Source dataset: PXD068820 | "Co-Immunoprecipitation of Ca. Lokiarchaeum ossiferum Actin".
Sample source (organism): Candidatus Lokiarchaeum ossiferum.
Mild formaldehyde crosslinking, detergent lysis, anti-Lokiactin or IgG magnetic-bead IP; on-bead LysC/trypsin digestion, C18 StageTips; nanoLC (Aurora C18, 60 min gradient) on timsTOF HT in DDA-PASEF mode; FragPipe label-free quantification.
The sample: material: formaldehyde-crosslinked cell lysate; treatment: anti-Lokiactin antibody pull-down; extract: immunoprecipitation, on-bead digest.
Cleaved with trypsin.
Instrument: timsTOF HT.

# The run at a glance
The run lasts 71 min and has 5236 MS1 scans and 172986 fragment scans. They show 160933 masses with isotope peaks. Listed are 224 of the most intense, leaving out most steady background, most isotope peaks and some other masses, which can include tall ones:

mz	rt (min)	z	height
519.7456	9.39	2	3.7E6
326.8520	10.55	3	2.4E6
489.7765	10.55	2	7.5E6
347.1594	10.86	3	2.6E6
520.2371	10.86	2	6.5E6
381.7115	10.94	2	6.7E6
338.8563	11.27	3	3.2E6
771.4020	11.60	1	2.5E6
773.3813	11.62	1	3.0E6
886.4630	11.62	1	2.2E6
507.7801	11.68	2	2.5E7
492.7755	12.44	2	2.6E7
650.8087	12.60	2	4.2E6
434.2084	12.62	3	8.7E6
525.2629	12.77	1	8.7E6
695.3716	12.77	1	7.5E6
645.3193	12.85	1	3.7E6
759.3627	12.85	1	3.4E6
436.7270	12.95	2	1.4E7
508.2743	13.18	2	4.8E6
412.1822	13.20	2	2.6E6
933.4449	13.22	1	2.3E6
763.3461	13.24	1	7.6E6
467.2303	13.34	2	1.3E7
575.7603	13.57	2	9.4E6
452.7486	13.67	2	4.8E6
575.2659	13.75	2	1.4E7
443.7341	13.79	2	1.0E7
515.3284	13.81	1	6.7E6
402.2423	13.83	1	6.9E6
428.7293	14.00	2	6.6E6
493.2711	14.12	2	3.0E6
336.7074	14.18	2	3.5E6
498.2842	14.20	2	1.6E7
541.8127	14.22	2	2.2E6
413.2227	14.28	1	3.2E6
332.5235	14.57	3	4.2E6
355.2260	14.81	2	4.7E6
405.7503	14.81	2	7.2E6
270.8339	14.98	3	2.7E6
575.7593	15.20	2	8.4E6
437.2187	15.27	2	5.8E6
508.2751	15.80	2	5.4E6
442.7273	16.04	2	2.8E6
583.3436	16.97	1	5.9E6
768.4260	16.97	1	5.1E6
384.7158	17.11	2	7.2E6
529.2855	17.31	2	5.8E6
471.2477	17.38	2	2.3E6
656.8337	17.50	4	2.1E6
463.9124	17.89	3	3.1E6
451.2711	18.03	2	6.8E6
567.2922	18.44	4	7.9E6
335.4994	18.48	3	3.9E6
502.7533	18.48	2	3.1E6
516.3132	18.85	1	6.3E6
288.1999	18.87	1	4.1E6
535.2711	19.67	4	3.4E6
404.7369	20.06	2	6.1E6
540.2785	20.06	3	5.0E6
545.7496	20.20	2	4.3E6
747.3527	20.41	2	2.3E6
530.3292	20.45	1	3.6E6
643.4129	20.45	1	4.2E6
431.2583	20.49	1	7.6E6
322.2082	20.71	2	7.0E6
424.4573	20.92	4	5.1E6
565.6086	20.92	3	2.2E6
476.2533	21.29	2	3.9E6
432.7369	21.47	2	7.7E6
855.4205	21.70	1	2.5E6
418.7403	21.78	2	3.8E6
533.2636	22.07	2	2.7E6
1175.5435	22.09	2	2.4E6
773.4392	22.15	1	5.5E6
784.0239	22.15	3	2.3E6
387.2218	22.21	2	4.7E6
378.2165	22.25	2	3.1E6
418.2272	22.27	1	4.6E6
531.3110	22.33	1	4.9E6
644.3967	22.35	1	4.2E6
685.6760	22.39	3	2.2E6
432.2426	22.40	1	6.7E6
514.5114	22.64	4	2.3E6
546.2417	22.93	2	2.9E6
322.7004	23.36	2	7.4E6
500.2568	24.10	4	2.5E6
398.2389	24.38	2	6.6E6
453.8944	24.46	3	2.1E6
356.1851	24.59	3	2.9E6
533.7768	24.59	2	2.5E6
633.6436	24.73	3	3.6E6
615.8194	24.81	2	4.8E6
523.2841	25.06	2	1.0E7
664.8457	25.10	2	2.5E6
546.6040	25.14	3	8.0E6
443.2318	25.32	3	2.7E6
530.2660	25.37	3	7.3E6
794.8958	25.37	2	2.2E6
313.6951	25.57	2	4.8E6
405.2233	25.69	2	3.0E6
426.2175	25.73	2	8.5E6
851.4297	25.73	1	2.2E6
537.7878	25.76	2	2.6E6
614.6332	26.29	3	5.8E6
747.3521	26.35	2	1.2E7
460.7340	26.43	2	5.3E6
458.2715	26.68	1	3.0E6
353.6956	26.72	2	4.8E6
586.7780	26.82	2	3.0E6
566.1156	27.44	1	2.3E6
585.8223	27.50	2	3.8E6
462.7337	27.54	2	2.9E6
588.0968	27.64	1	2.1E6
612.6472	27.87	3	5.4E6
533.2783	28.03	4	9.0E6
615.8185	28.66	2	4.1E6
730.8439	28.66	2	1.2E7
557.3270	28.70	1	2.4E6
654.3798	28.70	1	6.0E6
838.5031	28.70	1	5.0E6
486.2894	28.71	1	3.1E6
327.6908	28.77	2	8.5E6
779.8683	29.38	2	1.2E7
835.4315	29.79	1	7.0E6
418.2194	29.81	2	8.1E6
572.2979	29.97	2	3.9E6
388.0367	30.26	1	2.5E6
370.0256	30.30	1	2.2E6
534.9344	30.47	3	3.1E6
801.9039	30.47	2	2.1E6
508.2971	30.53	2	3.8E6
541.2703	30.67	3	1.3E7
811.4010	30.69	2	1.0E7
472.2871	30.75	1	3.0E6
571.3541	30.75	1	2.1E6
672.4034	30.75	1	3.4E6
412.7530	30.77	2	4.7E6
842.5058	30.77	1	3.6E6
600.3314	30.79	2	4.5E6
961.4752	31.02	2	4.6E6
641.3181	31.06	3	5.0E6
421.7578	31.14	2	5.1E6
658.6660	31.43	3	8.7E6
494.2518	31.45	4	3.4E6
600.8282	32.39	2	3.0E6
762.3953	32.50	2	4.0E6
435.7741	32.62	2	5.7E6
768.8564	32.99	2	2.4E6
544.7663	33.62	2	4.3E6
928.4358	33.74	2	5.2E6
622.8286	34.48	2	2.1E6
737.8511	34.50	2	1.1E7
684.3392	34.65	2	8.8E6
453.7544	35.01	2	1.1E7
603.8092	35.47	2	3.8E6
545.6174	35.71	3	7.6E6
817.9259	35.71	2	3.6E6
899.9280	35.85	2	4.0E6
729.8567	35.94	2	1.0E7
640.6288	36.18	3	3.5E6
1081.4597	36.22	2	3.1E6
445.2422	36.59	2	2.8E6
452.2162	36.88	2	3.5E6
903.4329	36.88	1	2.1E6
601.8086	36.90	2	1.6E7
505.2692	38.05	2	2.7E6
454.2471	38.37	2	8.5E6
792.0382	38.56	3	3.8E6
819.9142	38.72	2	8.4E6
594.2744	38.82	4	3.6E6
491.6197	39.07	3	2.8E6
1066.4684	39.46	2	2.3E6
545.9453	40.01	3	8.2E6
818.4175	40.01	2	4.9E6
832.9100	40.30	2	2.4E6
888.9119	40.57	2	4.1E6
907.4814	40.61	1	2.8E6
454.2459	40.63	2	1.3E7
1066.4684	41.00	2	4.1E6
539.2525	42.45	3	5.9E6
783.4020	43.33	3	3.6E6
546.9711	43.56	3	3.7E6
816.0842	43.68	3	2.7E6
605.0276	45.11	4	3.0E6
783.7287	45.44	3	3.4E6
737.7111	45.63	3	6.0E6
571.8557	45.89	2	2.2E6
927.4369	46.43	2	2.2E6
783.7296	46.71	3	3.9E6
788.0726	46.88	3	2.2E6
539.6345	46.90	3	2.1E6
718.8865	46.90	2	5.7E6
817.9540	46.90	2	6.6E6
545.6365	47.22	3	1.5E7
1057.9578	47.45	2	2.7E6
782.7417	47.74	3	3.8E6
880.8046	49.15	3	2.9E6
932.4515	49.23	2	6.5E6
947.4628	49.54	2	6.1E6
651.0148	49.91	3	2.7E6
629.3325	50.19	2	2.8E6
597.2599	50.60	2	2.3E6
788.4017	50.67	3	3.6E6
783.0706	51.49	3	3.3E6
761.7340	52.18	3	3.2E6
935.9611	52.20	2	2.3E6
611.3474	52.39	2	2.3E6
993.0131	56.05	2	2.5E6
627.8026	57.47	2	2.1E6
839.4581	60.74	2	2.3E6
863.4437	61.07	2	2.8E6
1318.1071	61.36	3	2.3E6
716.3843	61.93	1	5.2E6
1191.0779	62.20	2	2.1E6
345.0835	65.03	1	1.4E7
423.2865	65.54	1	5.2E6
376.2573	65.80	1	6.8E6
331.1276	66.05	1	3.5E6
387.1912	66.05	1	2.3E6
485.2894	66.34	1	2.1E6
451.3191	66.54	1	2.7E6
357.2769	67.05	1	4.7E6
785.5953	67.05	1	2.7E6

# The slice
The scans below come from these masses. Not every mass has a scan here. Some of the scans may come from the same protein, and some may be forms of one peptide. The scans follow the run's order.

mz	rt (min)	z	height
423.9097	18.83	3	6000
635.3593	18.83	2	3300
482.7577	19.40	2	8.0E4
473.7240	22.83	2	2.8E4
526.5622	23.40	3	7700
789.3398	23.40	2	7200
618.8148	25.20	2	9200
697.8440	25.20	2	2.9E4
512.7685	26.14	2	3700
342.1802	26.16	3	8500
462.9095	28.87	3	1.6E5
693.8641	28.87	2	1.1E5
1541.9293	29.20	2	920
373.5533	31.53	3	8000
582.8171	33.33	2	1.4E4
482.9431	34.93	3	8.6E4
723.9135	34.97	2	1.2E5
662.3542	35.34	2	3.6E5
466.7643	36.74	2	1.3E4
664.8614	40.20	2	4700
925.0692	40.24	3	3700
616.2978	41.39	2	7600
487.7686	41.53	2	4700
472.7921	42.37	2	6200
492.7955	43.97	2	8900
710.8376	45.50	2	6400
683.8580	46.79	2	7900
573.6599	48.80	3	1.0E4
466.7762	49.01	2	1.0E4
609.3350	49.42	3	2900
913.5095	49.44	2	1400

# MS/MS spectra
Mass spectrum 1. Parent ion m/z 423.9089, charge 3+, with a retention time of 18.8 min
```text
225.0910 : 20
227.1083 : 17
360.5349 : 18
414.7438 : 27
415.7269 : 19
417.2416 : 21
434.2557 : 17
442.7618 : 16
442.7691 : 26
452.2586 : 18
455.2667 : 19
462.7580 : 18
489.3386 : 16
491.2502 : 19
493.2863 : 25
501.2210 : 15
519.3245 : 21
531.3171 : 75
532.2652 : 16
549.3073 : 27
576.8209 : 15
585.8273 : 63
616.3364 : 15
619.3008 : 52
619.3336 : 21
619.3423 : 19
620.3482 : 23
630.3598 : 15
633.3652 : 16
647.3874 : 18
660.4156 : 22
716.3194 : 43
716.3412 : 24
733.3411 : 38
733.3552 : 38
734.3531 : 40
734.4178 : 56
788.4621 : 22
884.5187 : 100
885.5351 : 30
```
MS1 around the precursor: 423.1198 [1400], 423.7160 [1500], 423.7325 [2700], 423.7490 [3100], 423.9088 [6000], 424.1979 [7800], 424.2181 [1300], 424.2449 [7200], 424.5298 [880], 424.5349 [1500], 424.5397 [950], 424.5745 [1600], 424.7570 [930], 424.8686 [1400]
Peptide: VGQTPQKPSISK [90%]
Protein: Zinc-ribbon domain-containing protein (NEF87_002746, A0ABY6HSR3)
Peak labels: 434.2557 -> y4, 442.7618 -> y8^2, 493.2863 -> y9^2, 531.3171 -> y5, 576.8209 -> y11-H2O^2, 585.8273 -> y11^2, 884.5187 -> y8

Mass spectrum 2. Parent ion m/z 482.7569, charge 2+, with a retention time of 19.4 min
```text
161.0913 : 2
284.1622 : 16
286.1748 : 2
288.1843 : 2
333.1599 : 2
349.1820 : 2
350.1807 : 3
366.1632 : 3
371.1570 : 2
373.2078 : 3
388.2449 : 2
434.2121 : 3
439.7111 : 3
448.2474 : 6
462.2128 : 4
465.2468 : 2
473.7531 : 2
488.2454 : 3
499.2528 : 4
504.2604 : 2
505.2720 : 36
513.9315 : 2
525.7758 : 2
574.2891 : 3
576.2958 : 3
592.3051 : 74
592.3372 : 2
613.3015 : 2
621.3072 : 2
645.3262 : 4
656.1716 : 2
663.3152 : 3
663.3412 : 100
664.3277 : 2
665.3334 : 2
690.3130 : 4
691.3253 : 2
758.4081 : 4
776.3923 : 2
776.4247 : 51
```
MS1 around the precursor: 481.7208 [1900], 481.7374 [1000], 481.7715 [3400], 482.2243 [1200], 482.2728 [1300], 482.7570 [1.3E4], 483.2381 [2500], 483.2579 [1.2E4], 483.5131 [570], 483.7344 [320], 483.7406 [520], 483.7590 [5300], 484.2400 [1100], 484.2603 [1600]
Peptide: STLASGVSSR [99%]
Peak labels: 161.0913 -> a2, 284.1622 -> b3-H2O, 286.1748 -> internal TLA, 349.1820 -> y3, 373.2078 -> b4, 448.2474 -> y4, 473.7531 -> precursor-H2O^2, 488.2454 -> y5-NH3, 499.2528 -> b6-H2O, 505.2720 -> y5, 574.2891 -> y6-H2O, 592.3051 -> y6, 645.3262 -> y7-H2O, 663.3412 -> y7, 758.4081 -> y8-H2O, 776.4247 -> y8

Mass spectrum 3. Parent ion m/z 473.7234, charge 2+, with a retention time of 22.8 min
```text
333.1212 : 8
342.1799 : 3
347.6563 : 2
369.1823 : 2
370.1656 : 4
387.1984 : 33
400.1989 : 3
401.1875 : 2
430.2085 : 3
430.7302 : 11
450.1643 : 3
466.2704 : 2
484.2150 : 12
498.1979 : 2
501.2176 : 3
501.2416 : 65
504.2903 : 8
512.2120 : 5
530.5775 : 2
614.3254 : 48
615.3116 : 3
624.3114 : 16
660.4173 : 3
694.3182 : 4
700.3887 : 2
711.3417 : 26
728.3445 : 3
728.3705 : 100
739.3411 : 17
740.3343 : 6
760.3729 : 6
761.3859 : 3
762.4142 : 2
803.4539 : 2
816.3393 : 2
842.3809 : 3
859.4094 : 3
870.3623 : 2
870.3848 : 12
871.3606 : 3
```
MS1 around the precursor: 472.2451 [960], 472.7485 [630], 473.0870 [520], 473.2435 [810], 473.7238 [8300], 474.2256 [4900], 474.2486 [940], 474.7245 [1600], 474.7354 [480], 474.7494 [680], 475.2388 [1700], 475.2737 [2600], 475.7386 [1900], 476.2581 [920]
Peptide: SMNINPDR [99%]
Protein: 3-ketoacyl-CoA thiolase (NEF87_001314, A0ABY6HRC0)
Peak labels: 333.1212 -> b3, 342.1799 -> internal NIN, 387.1984 -> y3, 430.2085 -> y7^2, 484.2150 -> y4-NH3, 501.2416 -> y4, 614.3254 -> y5, 711.3417 -> y6-NH3, 728.3705 -> y6, 842.3809 -> y7-NH3, 859.4094 -> y7

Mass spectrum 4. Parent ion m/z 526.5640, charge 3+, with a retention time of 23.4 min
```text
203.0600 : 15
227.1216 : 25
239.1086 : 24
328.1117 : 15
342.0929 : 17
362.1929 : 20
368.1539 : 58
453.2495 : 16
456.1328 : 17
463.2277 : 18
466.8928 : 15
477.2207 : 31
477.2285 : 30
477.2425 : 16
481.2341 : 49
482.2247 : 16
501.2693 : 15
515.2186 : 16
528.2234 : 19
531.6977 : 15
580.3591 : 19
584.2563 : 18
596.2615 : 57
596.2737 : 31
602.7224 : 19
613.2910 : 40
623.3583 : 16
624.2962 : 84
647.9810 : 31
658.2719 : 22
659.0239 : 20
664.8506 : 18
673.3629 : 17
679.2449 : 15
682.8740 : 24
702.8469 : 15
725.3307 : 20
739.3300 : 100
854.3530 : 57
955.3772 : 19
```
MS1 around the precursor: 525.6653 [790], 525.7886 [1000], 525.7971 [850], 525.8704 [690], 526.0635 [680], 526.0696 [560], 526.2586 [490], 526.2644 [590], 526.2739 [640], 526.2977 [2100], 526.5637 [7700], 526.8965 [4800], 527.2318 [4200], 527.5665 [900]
Peptide: THEIDQDDFDSQK [99%]
Protein: Zinc-ribbon domain-containing protein (NEF87_002746, A0ABY6HSR3)
Peak labels: 368.1539 -> b3, 463.2277 -> b4-H2O, 477.2285 -> y4, 481.2341 -> b4, 596.2615 -> b5, 624.2962 -> y5, 739.3300 -> y6, 854.3530 -> y7

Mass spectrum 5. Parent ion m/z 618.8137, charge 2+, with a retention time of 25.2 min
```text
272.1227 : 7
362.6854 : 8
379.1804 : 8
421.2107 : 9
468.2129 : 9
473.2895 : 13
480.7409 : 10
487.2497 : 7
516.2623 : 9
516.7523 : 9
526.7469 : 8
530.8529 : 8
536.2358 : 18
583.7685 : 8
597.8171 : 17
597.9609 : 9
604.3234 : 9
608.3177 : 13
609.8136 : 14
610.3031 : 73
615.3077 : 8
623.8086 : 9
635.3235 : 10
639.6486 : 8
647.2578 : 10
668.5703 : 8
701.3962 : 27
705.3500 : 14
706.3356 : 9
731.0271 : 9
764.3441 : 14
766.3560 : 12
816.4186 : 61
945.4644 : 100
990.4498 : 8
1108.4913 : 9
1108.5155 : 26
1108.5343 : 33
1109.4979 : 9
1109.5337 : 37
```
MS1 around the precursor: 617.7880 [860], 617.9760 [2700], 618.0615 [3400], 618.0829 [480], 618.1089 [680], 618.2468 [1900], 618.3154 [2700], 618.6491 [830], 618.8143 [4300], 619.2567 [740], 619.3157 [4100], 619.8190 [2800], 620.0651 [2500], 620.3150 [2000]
Peptide: KYEDEVQGLR [99%]
Protein: Zinc-ribbon domain-containing protein (NEF87_002746, A0ABY6HSR3)
Peak labels: 421.2107 -> b3, 473.2895 -> y4, 536.2358 -> b4, 609.8136 -> precursor-H2O^2, 610.3031 -> precursor-NH3^2, 647.2578 -> b5-H2O, 701.3962 -> y6, 764.3441 -> b6, 816.4186 -> y7, 945.4644 -> y8, 1108.5343 -> y9, 1109.5337 -> y9 M+1

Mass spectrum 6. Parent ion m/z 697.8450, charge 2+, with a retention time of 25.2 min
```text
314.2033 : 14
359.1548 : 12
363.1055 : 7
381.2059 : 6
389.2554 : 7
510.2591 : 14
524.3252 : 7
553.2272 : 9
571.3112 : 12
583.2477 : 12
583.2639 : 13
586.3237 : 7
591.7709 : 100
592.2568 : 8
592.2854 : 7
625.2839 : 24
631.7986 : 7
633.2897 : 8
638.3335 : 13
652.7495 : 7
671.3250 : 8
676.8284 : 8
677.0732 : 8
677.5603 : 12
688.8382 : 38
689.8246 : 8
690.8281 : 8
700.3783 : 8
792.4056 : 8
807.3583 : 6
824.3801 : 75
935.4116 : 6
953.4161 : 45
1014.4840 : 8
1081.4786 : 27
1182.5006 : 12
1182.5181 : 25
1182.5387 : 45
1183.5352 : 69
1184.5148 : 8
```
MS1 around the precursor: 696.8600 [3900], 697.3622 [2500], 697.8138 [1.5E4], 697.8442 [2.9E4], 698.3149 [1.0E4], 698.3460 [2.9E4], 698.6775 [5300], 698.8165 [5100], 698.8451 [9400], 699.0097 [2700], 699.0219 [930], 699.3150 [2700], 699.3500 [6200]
Peptide: VITQEQADEYAK [99%]
Protein: GTP-binding protein (NEF87_005027, A0ABY6I2G3)
Peak labels: 314.2033 -> b3, 359.1548 -> internal TQE, 381.2059 -> y3, 510.2591 -> y4, 571.3112 -> b5, 583.2477 -> y10-NH3^2, 591.7709 -> y10^2, 625.2839 -> y5, 688.8382 -> precursor-H2O^2, 807.3583 -> y7-NH3, 824.3801 -> y7, 935.4116 -> y8-H2O, 953.4161 -> y8, 1014.4840 -> b9, 1081.4786 -> y9, 1182.5181 -> y10

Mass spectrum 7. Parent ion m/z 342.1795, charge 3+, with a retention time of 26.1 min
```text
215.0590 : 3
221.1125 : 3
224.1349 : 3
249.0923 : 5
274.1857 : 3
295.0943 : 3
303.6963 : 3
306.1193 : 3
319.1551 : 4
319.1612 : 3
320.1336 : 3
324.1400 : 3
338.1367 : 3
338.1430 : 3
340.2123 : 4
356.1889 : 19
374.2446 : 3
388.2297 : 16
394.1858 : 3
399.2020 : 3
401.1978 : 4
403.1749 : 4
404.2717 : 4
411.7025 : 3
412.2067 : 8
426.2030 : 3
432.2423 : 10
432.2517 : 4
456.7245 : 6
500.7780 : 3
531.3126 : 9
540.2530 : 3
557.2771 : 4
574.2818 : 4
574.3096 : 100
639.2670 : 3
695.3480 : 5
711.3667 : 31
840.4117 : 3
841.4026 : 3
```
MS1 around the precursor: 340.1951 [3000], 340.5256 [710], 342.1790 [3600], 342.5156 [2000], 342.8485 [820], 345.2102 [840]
Peptide: LAEHWNVR [99%]
Protein: HEAT repeat domain-containing protein (NEF87_001299, A0ABY6HRA4)
Peak labels: 274.1857 -> y2, 319.1612 -> b5^2, 320.1336 -> internal AEH-H2O, 338.1430 -> internal AEH, 356.1889 -> y5^2, 388.2297 -> y3, 411.7025 -> y6-H2O^2, 557.2771 -> y4-NH3, 574.3096 -> y4, 711.3667 -> y5, 840.4117 -> y6

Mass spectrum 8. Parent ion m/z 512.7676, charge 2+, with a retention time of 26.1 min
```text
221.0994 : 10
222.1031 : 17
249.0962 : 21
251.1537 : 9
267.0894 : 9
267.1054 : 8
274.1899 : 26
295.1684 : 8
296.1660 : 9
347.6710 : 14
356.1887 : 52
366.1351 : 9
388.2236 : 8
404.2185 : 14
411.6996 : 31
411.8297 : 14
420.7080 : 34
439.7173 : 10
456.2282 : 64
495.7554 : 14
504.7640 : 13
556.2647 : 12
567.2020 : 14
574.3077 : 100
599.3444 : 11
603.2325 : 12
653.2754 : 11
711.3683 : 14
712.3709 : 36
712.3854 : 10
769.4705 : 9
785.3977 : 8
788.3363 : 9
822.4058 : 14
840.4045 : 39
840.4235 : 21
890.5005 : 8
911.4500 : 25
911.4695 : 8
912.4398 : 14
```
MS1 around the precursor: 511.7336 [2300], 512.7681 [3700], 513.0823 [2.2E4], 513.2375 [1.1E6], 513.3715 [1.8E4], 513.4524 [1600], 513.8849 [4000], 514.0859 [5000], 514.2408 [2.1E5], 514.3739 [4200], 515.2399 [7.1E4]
Same neutral mass as scan 7, in a different charge state and at about the same time. Recurring here: that scan's y2, y3, y4, y5, y5^2 and y6.
Peptide: LAEHWNVR [99%]
Protein: HEAT repeat domain-containing protein (NEF87_001299, A0ABY6HRA4)
Peak labels: 274.1899 -> y2, 296.1660 -> b3-H2O, 347.6710 -> y5-NH3^2, 356.1887 -> y5^2, 388.2236 -> y3, 411.6996 -> y6-H2O^2, 420.7080 -> y6^2, 456.2282 -> y7^2, 574.3077 -> y4, 711.3683 -> y5, 822.4058 -> y6-H2O, 840.4045 -> y6, 911.4500 -> y7

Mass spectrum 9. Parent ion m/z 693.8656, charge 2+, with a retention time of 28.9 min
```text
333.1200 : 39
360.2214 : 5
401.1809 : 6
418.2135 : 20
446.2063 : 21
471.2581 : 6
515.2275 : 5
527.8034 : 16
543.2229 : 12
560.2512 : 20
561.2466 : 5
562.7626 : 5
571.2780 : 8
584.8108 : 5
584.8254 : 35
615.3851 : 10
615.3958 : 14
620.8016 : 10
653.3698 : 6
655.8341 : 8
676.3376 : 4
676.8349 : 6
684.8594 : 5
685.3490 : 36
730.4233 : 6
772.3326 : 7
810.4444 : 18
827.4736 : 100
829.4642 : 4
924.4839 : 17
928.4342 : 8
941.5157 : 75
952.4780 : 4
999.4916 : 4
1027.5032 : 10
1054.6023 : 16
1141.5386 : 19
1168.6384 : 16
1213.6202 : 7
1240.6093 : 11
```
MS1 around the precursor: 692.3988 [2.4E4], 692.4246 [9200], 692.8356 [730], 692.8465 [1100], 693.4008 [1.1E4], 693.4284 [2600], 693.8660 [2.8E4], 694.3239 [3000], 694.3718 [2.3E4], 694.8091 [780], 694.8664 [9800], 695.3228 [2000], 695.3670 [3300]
Against scan 3, this peptide measures about 440.28 Da heavier. The peaks in common include that scan's b3. Shifted by that mass: scan 3's y3 to 827.4736 (y7 here), y4 to 941.5157 (y8 here), y5 to 1054.6023 (y9 here), y6 to 1168.6384 (y10 here).
Peptide: SMNINPDRVNVK [99%]
Protein: 3-ketoacyl-CoA thiolase (NEF87_001314, A0ABY6HRC0)
Peak labels: 333.1200 -> b3, 360.2214 -> y3, 418.2135 -> a4, 446.2063 -> b4, 471.2581 -> y8^2, 527.8034 -> y9^2, 543.2229 -> b5-NH3, 560.2512 -> b5, 562.7626 -> b10-NH3^2, 571.2780 -> b10^2, 584.8254 -> y10^2, 615.3958 -> y5, 620.8016 -> b11^2, 684.8594 -> precursor-H2O^2, 685.3490 -> precursor-NH3^2, 730.4233 -> y6, 772.3326 -> b7, 810.4444 -> y7-NH3, 827.4736 -> y7, 924.4839 -> y8-NH3, 928.4342 -> b8, 941.5157 -> y8, 1027.5032 -> b9, 1054.6023 -> y9, 1141.5386 -> b10, 1168.6384 -> y10, 1240.6093 -> b11

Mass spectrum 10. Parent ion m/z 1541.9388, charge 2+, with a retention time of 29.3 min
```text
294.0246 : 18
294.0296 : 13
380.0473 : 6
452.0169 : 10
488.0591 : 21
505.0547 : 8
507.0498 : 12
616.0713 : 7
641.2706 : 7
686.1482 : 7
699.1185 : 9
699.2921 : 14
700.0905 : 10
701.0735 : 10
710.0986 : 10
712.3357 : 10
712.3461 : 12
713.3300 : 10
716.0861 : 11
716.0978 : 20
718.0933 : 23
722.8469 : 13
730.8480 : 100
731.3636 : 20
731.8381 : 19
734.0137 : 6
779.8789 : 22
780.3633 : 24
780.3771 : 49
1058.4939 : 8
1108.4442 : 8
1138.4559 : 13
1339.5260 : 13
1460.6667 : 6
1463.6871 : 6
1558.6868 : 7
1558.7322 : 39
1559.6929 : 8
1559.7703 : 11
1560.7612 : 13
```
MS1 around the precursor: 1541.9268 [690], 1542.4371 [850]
Peptide: none found

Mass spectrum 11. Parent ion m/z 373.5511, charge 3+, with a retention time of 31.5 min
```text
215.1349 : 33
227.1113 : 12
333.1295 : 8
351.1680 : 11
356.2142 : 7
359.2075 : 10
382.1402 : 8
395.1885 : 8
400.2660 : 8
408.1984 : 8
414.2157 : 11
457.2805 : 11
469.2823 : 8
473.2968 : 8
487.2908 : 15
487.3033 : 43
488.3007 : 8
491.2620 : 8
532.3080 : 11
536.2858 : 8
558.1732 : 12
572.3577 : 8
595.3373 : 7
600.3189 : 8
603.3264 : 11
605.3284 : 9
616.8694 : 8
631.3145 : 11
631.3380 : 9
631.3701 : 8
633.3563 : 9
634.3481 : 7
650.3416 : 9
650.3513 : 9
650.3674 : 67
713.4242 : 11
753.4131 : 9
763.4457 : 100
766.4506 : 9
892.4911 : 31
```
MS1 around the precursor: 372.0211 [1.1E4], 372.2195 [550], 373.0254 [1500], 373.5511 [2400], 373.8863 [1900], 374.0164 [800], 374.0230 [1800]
Peptide: ILELYSRPK [90%]
Protein: Zinc-ribbon domain-containing protein (NEF87_002746, A0ABY6HSR3)
Peak labels: 356.2142 -> b3, 400.2660 -> y3, 469.2823 -> y4-H2O, 487.3033 -> y4, 650.3674 -> y5, 763.4457 -> y6, 892.4911 -> y7

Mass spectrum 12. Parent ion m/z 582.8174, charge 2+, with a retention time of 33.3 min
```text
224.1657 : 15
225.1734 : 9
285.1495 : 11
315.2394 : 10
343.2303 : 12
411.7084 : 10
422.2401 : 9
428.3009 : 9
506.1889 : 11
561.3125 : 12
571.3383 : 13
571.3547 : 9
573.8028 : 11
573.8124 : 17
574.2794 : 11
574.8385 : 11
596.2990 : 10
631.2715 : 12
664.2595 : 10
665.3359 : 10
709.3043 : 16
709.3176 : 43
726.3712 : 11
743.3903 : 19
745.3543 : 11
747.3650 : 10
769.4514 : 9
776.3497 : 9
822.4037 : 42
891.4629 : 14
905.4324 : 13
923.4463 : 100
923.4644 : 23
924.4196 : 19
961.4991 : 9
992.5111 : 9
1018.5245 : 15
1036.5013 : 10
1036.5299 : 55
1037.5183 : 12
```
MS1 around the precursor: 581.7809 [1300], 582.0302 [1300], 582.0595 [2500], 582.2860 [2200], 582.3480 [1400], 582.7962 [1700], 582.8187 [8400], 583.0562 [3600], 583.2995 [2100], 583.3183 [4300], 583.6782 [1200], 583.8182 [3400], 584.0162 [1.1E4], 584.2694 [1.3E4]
Peptide: KLTLDGDFAGK [99%]
Protein: GTP-binding protein (NEF87_005027, A0ABY6I2G3)
Peak labels: 315.2394 -> a3, 343.2303 -> b3, 411.7084 -> y8^2, 422.2401 -> y4, 571.3383 -> b5, 573.8124 -> precursor-H2O^2, 709.3176 -> y7, 726.3712 -> b7-NH3, 743.3903 -> b7, 822.4037 -> y8, 905.4324 -> y9-H2O, 923.4463 -> y9, 961.4991 -> b9, 1018.5245 -> b10, 1036.5299 -> y10

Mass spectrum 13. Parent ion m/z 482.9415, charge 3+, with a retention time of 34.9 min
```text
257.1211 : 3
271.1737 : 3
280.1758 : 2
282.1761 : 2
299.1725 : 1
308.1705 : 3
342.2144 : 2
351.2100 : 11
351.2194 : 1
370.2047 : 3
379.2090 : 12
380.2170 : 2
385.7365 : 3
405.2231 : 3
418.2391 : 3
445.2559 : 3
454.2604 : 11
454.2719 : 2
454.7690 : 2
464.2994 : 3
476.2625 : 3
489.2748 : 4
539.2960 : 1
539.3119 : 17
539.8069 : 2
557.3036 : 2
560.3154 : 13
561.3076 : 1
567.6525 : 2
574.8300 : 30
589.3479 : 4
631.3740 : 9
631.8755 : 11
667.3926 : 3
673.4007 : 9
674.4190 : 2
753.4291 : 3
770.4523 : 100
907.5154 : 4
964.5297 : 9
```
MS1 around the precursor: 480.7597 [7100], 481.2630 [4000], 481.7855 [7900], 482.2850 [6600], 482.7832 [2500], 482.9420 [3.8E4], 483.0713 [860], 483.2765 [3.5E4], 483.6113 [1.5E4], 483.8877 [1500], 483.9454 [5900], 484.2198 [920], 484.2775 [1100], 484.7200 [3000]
Peptide: GGAIAIGHPLAASGVR [99%]
Protein: 3-ketoacyl-CoA thiolase (NEF87_001314, A0ABY6HRC0)
Peak labels: 299.1725 -> b4, 308.1705 -> internal IGH, 342.2144 -> a5, 370.2047 -> b5, 379.2090 -> internal AIGH, 385.7365 -> y8^2, 405.2231 -> internal IGHP, 418.2391 -> y4, 445.2559 -> y9-H2O^2, 454.2604 -> y9^2, 489.2748 -> y5, 539.3119 -> y11^2, 560.3154 -> y6, 574.8300 -> y12^2, 631.3740 -> y13^2, 631.8755 -> y13^2 M+1, 673.4007 -> y7, 753.4291 -> y8-NH3, 770.4523 -> y8, 907.5154 -> y9, 964.5297 -> y10

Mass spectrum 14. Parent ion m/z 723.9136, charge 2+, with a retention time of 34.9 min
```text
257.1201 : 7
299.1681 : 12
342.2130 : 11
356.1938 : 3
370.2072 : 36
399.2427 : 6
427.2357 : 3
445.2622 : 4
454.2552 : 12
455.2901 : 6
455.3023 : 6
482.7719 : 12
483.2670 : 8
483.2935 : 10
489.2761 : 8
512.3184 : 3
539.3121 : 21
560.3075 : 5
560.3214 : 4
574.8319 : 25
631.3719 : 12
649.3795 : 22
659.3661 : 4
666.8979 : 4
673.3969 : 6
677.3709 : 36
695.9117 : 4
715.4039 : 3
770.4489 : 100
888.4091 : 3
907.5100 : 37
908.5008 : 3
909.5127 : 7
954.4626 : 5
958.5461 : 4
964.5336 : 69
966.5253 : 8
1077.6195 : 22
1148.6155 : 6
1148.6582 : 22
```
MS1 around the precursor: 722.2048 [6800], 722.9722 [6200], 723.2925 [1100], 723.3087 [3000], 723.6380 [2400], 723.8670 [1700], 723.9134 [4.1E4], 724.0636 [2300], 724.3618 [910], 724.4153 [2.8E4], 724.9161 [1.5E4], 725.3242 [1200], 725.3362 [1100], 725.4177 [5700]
The same neutral mass as scan 13, in a different charge state and at about the same time. The peaks in common include that scan's y7, y8, y9, y9^2, y10, y11^2, y12^2 and y13^2.
Peptide: GGAIAIGHPLAASGVR [99%]
Protein: 3-ketoacyl-CoA thiolase (NEF87_001314, A0ABY6HRC0)
Peak labels: 299.1681 -> b4, 342.2130 -> a5, 370.2072 -> b5, 445.2622 -> y9-H2O^2, 454.2552 -> y9^2, 482.7719 -> y10^2, 483.2935 -> b6, 489.2761 -> y5, 539.3121 -> y11^2, 560.3214 -> y6, 574.8319 -> y12^2, 631.3719 -> y13^2, 649.3795 -> a8, 659.3661 -> b8-H2O, 666.8979 -> y14^2, 673.3969 -> y7, 677.3709 -> b8, 715.4039 -> precursor-NH3^2, 770.4489 -> y8, 907.5100 -> y9, 958.5461 -> b11, 964.5336 -> y10, 1077.6195 -> y11, 1148.6582 -> y12

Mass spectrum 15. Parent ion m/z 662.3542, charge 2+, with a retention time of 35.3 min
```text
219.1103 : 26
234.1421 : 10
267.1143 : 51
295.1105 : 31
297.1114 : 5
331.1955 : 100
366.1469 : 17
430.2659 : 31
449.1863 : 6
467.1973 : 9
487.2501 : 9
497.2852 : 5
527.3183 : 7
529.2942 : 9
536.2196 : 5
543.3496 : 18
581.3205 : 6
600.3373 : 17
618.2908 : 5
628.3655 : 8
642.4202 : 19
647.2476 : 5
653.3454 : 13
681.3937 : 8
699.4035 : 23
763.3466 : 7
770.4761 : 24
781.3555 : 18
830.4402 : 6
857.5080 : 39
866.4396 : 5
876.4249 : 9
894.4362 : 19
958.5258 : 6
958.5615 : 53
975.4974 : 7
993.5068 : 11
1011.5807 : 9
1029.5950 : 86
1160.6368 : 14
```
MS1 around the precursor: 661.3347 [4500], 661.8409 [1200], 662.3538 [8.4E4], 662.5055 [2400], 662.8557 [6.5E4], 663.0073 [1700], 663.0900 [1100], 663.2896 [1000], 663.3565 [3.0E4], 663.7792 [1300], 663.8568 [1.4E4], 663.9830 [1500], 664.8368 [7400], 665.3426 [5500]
Peptide: YMATSQVLVPSK [99%]
Peak labels: 234.1421 -> y2, 267.1143 -> a2, 295.1105 -> b2, 331.1955 -> y3, 366.1469 -> b3, 430.2659 -> y4, 449.1863 -> b4-H2O, 467.1973 -> b4, 536.2196 -> b5-H2O, 543.3496 -> y5, 642.4202 -> y6, 653.3454 -> precursor-H2O^2, 763.3466 -> b7-H2O, 770.4761 -> y7, 781.3555 -> b7, 857.5080 -> y8, 866.4396 -> a8, 876.4249 -> b8-H2O, 894.4362 -> b8, 958.5615 -> y9, 975.4974 -> b9-H2O, 993.5068 -> b9, 1011.5807 -> y10-H2O, 1029.5950 -> y10, 1160.6368 -> y11

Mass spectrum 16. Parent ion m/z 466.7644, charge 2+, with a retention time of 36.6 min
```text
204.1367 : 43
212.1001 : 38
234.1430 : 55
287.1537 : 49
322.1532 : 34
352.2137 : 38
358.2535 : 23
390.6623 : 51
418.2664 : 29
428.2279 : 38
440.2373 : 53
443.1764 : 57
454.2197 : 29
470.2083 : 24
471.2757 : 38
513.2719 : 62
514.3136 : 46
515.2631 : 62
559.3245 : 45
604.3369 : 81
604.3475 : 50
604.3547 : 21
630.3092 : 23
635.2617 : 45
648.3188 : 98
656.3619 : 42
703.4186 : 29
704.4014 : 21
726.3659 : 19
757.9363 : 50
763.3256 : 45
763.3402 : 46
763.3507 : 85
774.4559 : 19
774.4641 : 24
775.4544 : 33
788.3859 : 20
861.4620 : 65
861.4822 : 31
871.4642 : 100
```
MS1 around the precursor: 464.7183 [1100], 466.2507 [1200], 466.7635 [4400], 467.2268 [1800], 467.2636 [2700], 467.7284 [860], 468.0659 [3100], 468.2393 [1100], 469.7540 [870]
Peptide: ASAVWALSK [99%]
Protein: HEAT repeat domain-containing protein (NEF87_001299, A0ABY6HRA4)
Peak labels: 212.1001 -> b3-H2O, 234.1430 -> y2, 352.2137 -> y6^2, 418.2664 -> y4, 515.2631 -> b5, 604.3475 -> y5, 703.4186 -> y6, 774.4559 -> y7, 861.4822 -> y8

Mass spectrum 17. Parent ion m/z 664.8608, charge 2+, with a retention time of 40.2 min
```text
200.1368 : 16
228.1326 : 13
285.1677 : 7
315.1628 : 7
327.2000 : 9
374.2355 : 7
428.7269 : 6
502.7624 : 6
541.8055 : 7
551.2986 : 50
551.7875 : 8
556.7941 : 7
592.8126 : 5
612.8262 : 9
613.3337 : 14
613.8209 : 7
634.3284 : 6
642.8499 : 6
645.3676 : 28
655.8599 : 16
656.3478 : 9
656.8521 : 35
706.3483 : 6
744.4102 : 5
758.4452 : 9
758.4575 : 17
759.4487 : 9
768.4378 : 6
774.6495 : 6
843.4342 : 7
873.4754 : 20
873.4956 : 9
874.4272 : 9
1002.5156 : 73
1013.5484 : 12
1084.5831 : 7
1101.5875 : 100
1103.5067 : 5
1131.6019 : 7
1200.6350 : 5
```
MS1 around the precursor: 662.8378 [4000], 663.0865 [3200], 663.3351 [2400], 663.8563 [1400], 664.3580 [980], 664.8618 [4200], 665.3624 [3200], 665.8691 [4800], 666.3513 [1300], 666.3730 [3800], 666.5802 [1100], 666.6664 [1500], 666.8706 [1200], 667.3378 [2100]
Peptide: NIVEDIDRLNK [99%]
Protein: Chromosome partition protein Smc (NEF87_002997, A0ABY6HT64)
Peak labels: 200.1368 -> a2, 228.1326 -> b2, 327.2000 -> b3, 374.2355 -> y3, 428.7269 -> y7-NH3^2, 551.2986 -> y9^2, 645.3676 -> y5, 655.8599 -> precursor-H2O^2, 656.3478 -> precursor-NH3^2, 758.4575 -> y6, 873.4754 -> y7, 1002.5156 -> y8, 1084.5831 -> y9-NH3, 1101.5875 -> y9

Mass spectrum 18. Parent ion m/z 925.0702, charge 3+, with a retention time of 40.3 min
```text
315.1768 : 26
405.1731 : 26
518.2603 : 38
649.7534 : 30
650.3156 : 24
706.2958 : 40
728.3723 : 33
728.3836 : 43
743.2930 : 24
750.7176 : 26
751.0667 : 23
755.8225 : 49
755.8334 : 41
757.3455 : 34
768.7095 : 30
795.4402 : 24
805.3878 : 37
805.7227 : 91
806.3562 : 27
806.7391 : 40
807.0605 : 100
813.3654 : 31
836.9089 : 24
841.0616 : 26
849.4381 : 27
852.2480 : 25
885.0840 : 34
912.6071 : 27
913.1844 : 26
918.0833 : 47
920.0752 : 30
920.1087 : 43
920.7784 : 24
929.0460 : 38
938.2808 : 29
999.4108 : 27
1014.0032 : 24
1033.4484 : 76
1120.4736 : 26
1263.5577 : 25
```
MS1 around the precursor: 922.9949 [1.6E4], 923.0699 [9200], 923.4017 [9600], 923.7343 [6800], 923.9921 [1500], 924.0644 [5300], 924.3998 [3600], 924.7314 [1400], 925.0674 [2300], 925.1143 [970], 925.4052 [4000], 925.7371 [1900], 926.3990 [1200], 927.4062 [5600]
Peptide: NDGDSNHENAPFLVTEGSQDQLDDR [90%]
Protein: Zinc-ribbon domain-containing protein (NEF87_002746, A0ABY6HSR3)
Peak labels: 405.1731 -> y3, 518.2603 -> y4, 649.7534 -> b12^2, 706.2958 -> b13^2, 755.8334 -> b14^2, 806.3562 -> b15^2, 1033.4484 -> y9, 1263.5577 -> y11

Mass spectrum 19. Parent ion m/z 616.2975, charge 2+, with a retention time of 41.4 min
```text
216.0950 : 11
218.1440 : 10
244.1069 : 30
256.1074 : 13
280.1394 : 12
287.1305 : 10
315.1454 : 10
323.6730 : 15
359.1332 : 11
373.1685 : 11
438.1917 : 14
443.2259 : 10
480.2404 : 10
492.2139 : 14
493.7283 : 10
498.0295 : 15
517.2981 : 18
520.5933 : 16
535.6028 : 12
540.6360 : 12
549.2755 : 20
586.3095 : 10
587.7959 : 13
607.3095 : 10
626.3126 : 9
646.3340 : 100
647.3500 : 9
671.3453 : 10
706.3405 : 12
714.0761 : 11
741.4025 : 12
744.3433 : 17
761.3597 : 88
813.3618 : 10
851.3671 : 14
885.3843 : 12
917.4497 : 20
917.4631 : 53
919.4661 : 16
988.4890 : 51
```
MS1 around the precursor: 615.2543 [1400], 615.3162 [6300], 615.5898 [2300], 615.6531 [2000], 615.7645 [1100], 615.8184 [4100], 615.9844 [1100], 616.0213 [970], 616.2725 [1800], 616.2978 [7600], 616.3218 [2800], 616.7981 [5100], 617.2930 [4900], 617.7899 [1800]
Peptide: GWAGVDPSVMGR [99%]
Protein: 3-ketoacyl-CoA thiolase (NEF87_001314, A0ABY6HRC0)
Peak labels: 244.1069 -> b2, 315.1454 -> b3, 323.6730 -> y6^2, 549.2755 -> y5, 646.3340 -> y6, 761.3597 -> y7, 917.4497 -> y9, 988.4890 -> y10

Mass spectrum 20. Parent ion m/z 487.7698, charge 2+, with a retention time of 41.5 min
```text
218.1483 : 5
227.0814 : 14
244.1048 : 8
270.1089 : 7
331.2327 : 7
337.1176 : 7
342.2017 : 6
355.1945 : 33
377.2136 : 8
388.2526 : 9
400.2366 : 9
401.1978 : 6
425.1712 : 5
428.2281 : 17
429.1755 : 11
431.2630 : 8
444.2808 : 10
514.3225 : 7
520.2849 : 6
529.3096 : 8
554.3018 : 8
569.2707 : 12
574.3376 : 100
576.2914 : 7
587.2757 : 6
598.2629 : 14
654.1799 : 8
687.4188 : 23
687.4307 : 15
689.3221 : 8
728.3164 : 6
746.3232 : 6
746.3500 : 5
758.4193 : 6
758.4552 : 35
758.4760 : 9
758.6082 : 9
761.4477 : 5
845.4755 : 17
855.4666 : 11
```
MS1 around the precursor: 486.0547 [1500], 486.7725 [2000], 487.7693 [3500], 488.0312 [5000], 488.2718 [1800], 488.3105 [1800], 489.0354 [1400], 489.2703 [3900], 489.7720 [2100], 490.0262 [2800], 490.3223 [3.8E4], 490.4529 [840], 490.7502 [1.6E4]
Peptide: ESAIWGLAK [99%]
Protein: HEAT repeat domain-containing protein (NEF87_001299, A0ABY6HRA4)
Peak labels: 218.1483 -> y2, 244.1048 -> internal WG, 270.1089 -> b3-H2O, 331.2327 -> y3, 388.2526 -> y4, 401.1978 -> b4, 428.2281 -> internal AIWG, 569.2707 -> b5-H2O, 574.3376 -> y5, 587.2757 -> b5, 687.4188 -> y6, 758.4552 -> y7, 845.4755 -> y8

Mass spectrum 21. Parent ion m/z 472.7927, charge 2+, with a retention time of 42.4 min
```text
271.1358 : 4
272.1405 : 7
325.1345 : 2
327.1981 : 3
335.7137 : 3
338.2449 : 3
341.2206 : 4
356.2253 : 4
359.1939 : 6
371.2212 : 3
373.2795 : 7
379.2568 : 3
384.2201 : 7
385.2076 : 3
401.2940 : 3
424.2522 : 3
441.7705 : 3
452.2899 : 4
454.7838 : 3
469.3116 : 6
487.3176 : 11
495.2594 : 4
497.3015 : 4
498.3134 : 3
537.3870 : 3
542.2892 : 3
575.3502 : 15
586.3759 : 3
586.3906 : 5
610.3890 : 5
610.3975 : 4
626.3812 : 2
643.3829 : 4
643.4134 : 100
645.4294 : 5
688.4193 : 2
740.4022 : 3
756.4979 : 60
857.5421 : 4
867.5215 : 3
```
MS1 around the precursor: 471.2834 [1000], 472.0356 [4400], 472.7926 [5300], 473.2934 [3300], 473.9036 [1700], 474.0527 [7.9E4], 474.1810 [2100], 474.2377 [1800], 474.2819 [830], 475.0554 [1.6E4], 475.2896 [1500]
Peptide: STLGVNLLK [99%]
Protein: GTP-binding protein (NEF87_005027, A0ABY6I2G3)
Peak labels: 359.1939 -> b4, 373.2795 -> y3, 384.2201 -> internal LGVN, 469.3116 -> y4-H2O, 487.3176 -> y4, 586.3906 -> y5, 626.3812 -> y6-NH3, 643.4134 -> y6, 756.4979 -> y7, 857.5421 -> y8

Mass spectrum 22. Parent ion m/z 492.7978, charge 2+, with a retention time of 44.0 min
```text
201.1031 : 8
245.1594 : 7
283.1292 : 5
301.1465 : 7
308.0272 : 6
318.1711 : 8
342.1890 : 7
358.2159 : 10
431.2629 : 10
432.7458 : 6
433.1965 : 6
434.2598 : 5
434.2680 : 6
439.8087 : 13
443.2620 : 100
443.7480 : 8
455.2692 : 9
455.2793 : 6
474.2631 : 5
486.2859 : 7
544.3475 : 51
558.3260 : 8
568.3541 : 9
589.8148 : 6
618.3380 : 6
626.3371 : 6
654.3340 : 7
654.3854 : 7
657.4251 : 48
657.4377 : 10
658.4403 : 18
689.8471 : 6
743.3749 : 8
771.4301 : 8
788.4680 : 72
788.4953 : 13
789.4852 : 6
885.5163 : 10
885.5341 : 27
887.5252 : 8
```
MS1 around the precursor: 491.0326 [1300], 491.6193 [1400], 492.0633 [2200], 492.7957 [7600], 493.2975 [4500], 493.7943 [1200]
Peptide: VPMILIGNK [99%]
Protein: GTP-binding protein (NEF87_005027, A0ABY6I2G3)
Peak labels: 301.1465 -> y3-NH3, 318.1711 -> y3, 358.2159 -> internal MIL, 431.2629 -> y4, 443.2620 -> y8^2, 455.2692 -> internal PMIL, 544.3475 -> y5, 657.4251 -> y6, 771.4301 -> y7-NH3, 788.4680 -> y7, 885.5163 -> y8

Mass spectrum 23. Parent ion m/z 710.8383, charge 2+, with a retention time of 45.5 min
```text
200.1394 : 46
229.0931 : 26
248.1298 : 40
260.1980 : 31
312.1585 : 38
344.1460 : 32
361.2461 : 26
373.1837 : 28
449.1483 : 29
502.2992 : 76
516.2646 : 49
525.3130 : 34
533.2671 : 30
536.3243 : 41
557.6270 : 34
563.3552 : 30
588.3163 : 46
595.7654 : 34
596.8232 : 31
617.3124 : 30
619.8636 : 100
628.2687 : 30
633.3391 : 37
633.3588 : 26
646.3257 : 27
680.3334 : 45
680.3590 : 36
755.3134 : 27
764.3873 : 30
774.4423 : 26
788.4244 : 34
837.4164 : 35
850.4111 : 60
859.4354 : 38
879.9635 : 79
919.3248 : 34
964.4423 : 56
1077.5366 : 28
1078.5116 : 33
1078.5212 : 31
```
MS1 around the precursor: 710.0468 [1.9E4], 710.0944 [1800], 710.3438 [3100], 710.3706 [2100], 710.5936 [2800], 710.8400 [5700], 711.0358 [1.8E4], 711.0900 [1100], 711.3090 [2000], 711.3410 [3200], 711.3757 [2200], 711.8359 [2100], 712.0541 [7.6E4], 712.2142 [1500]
Peptide: VDELDSEMDVLR [90%]
Protein: Zinc-ribbon domain-containing protein (NEF87_002746, A0ABY6HSR3)
Peak labels: 344.1460 -> b3, 373.1837 -> y6-NH3^2, 502.2992 -> y4, 633.3391 -> y5, 964.4423 -> y8, 1077.5366 -> y9

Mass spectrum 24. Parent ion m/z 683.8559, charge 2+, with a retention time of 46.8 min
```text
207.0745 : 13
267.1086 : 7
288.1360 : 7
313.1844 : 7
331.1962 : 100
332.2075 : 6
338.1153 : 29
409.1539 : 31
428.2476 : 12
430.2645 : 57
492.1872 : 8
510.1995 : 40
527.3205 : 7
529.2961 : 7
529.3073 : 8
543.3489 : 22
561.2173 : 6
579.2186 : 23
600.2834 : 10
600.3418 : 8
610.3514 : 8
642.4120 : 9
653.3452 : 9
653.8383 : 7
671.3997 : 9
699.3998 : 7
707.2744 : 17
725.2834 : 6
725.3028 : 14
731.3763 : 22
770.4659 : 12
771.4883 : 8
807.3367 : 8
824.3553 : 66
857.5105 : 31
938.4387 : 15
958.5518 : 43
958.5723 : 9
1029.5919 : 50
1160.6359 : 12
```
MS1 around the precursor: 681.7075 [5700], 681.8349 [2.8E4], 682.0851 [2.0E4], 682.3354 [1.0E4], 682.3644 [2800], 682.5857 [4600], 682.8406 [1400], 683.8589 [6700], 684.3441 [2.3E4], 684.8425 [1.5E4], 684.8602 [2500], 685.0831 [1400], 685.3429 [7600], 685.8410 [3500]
Relative to scan 15, this peptide measures about 43.00 Da heavier. Shared peaks include that scan's y4, y5, y6, y7, y8, y9, y10 and y11. Shifted by that mass: scan 15's b2 to 338.1153, b3 to 409.1539, b4 to 510.1995, b7 to 824.3553.
Peptide: (+43.01)-YMATSQVLVPSK [90%]
Peak labels: 207.0745 -> b1, 313.1844 -> y3-H2O, 331.1962 -> y3, 338.1153 -> b2, 409.1539 -> b3, 428.2476 -> internal SQVL, 430.2645 -> y4, 492.1872 -> b4-H2O, 510.1995 -> b4, 543.3489 -> y5, 579.2186 -> b5-H2O, 642.4120 -> y6, 707.2744 -> b6-H2O, 725.2834 -> b6, 770.4659 -> y7, 807.3367 -> b7-NH3, 824.3553 -> b7, 857.5105 -> y8, 958.5518 -> y9, 1029.5919 -> y10, 1160.6359 -> y11

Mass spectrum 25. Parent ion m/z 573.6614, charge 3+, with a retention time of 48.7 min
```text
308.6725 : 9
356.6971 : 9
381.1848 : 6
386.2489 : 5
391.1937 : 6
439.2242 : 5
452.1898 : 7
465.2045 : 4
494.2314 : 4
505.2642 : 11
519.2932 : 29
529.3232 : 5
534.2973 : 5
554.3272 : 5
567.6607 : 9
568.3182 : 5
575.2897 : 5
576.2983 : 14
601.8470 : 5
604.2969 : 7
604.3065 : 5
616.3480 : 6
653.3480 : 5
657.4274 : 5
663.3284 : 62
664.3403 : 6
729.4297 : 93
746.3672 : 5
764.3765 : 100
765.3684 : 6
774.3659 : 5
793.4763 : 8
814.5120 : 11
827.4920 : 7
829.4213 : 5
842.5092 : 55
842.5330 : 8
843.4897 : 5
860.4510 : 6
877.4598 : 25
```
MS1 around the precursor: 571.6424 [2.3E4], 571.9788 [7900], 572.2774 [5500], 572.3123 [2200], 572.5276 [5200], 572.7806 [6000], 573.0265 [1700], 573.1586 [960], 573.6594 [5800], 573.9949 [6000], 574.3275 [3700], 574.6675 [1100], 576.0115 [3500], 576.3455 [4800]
Peptide: KYNIPLILTSAATGEK [99%]
Protein: GTP-binding protein (NEF87_005027, A0ABY6I2G3)
Peak labels: 308.6725 -> b5^2, 391.1937 -> internal YNI, 505.2642 -> y5, 519.2932 -> b4, 567.6607 -> precursor-H2O^3, 576.2983 -> y6, 616.3480 -> b5, 663.3284 -> y7, 729.4297 -> b6, 746.3672 -> y8-H2O, 764.3765 -> y8, 814.5120 -> a7, 842.5092 -> b7, 877.4598 -> y9

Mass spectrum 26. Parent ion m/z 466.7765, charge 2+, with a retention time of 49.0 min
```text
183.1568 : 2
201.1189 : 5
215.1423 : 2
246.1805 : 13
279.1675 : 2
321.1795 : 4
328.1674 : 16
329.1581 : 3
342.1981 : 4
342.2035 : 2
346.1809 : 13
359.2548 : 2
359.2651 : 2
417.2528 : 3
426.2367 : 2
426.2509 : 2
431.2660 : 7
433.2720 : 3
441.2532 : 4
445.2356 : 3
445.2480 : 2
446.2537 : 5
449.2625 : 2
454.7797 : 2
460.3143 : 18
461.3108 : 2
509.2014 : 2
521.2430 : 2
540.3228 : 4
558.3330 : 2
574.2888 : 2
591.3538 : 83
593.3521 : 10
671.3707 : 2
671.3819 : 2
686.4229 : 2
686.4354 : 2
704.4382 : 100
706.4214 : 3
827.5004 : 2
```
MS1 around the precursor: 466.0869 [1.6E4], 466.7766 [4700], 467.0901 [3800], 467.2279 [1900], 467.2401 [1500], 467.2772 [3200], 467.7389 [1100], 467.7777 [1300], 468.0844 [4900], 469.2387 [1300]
Peptide: DLIMTIVK [99%]
Protein: GTP-binding protein (NEF87_005027, A0ABY6I2G3)
Peak labels: 246.1805 -> y2, 328.1674 -> internal IMT-H2O, 342.2035 -> b3, 346.1809 -> internal IMT, 359.2651 -> y3, 445.2480 -> internal MTIV, 460.3143 -> y4, 574.2888 -> b5, 591.3538 -> y5, 686.4229 -> y6-H2O, 704.4382 -> y6

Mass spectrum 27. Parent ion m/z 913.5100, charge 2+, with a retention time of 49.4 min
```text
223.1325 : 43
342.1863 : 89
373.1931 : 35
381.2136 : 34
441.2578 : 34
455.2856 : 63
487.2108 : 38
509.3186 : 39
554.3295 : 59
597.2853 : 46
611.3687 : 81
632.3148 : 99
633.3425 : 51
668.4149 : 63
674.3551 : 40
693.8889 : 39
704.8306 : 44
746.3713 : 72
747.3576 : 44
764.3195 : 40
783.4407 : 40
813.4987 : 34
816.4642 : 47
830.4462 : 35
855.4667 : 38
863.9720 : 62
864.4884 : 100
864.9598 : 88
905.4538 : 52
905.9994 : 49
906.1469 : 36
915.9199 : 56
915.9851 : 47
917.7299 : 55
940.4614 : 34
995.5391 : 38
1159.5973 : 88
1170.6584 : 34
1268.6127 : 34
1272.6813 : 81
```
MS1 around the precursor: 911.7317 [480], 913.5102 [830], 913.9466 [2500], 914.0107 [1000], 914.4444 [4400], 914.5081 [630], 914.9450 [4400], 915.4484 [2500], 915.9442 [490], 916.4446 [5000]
Against scan 22, the neutral mass is about 841.42 Da heavier. Shifted by that mass, divided by the ion's charge: scan 22's y3 to 1159.5973 (y10 here), y4 to 1272.6813 (y11 here), y8^2 to 863.9720 (y15^2 here).
Peptide: VPMILIGNKIDLEENK [90%]
Protein: GTP-binding protein (NEF87_005027, A0ABY6I2G3)
Peak labels: 342.1863 -> internal PMI, 441.2578 -> b4, 554.3295 -> b5, 632.3148 -> y5, 747.3576 -> y6, 783.4407 -> b14^2, 855.4667 -> y15-NH3^2, 863.9720 -> y15^2, 1159.5973 -> y10, 1272.6813 -> y11

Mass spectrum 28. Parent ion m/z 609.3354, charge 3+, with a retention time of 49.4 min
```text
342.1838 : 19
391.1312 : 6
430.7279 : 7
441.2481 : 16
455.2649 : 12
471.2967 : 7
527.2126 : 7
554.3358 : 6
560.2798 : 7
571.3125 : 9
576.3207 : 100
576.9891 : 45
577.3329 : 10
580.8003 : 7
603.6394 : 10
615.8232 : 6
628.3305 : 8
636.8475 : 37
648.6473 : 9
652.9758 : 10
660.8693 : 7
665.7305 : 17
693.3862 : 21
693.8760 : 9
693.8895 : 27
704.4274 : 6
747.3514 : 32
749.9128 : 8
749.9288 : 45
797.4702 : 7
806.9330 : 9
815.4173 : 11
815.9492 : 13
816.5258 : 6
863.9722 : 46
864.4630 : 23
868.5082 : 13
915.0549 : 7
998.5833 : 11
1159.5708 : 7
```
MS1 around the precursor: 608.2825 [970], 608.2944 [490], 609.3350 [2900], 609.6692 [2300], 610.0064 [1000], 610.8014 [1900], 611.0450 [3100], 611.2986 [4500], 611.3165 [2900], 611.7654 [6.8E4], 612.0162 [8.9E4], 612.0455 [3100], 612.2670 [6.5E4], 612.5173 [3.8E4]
The same neutral mass as scan 27, in a different charge state and at about the same time. Recurring here: that scan's b4, b5, y6 and y15^2.
Peptide: VPMILIGNKIDLEENK [90%]
Protein: GTP-binding protein (NEF87_005027, A0ABY6I2G3)
Peak labels: 342.1838 -> internal PMI, 430.7279 -> y7^2, 441.2481 -> b4, 471.2967 -> internal MILI, 554.3358 -> b5, 576.3207 -> y15^3, 628.3305 -> y11-NH3^2, 636.8475 -> y11^2, 693.3862 -> y12^2, 693.8895 -> y12^2 M+1, 747.3514 -> y6, 749.9288 -> y13^2, 806.9330 -> y14-NH3^2, 863.9722 -> y15^2

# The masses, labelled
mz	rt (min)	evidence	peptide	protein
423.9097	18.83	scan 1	VGQTPQKPSISK	Zinc-ribbon domain-containing protein (A0ABY6HSR3)
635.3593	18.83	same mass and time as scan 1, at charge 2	VGQTPQKPSISK	Zinc-ribbon domain-containing protein (A0ABY6HSR3)
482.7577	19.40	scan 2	STLASGVSSR	-
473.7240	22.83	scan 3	SMNINPDR	3-ketoacyl-CoA thiolase (A0ABY6HRC0)
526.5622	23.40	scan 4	THEIDQDDFDSQK	Zinc-ribbon domain-containing protein (A0ABY6HSR3)
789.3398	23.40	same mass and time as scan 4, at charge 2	THEIDQDDFDSQK	Zinc-ribbon domain-containing protein (A0ABY6HSR3)
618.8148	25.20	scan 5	KYEDEVQGLR	Zinc-ribbon domain-containing protein (A0ABY6HSR3)
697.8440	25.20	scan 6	VITQEQADEYAK	GTP-binding protein (A0ABY6I2G3)
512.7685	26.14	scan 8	LAEHWNVR	HEAT repeat domain-containing protein (A0ABY6HRA4)
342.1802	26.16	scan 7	LAEHWNVR	HEAT repeat domain-containing protein (A0ABY6HRA4)
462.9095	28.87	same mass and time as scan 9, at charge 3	SMNINPDRVNVK	3-ketoacyl-CoA thiolase (A0ABY6HRC0)
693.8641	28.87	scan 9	SMNINPDRVNVK	3-ketoacyl-CoA thiolase (A0ABY6HRC0)
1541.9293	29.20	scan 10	not assigned	-
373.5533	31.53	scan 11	ILELYSRPK	Zinc-ribbon domain-containing protein (A0ABY6HSR3)
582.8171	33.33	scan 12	KLTLDGDFAGK	GTP-binding protein (A0ABY6I2G3)
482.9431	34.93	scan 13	GGAIAIGHPLAASGVR	3-ketoacyl-CoA thiolase (A0ABY6HRC0)
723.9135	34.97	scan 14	GGAIAIGHPLAASGVR	3-ketoacyl-CoA thiolase (A0ABY6HRC0)
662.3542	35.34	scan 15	YMATSQVLVPSK	-
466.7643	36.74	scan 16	ASAVWALSK	HEAT repeat domain-containing protein (A0ABY6HRA4)
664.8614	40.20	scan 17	NIVEDIDRLNK	Chromosome partition protein Smc (A0ABY6HT64)
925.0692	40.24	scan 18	NDGDSNHENAPFLVTEGSQDQLDDR	Zinc-ribbon domain-containing protein (A0ABY6HSR3)
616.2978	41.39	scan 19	GWAGVDPSVMGR	3-ketoacyl-CoA thiolase (A0ABY6HRC0)
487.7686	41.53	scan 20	ESAIWGLAK	HEAT repeat domain-containing protein (A0ABY6HRA4)
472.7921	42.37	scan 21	STLGVNLLK	GTP-binding protein (A0ABY6I2G3)
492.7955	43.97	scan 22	VPMILIGNK	GTP-binding protein (A0ABY6I2G3)
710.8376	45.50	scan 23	VDELDSEMDVLR	Zinc-ribbon domain-containing protein (A0ABY6HSR3)
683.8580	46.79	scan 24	(+43.01)-YMATSQVLVPSK	-
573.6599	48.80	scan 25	KYNIPLILTSAATGEK	GTP-binding protein (A0ABY6I2G3)
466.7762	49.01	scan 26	DLIMTIVK	GTP-binding protein (A0ABY6I2G3)
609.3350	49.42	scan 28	VPMILIGNKIDLEENK	GTP-binding protein (A0ABY6I2G3)
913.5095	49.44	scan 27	VPMILIGNKIDLEENK	GTP-binding protein (A0ABY6I2G3)

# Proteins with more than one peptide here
- Scans 1, 4, 5, 11, 18 and 23: 6 peptides of Zinc-ribbon domain-containing protein (NEF87_002746, A0ABY6HSR3). These scans cover residues 30-41, 62-86, 196-207, 240-249, 279-291 and 307-315 of its 320 residues.
- Scans 3, 9, 13, 14 and 19: 4 peptides of 3-ketoacyl-CoA thiolase (NEF87_001314, A0ABY6HRC0). These scans cover residues 322-333 and 372-399 of its 437 residues.
- Scans 6, 12, 21, 22, 25, 26, 27 and 28: 7 peptides of GTP-binding protein (NEF87_005027, A0ABY6I2G3). These scans cover residues 36-44, 46-56, 115-158 and 165-172 of its 174 residues.
- Scans 7, 8, 16 and 20: 3 peptides of HEAT repeat domain-containing protein (NEF87_001299, A0ABY6HRA4). These scans cover residues 148-156, 178-186 and 195-202 of its 259 residues.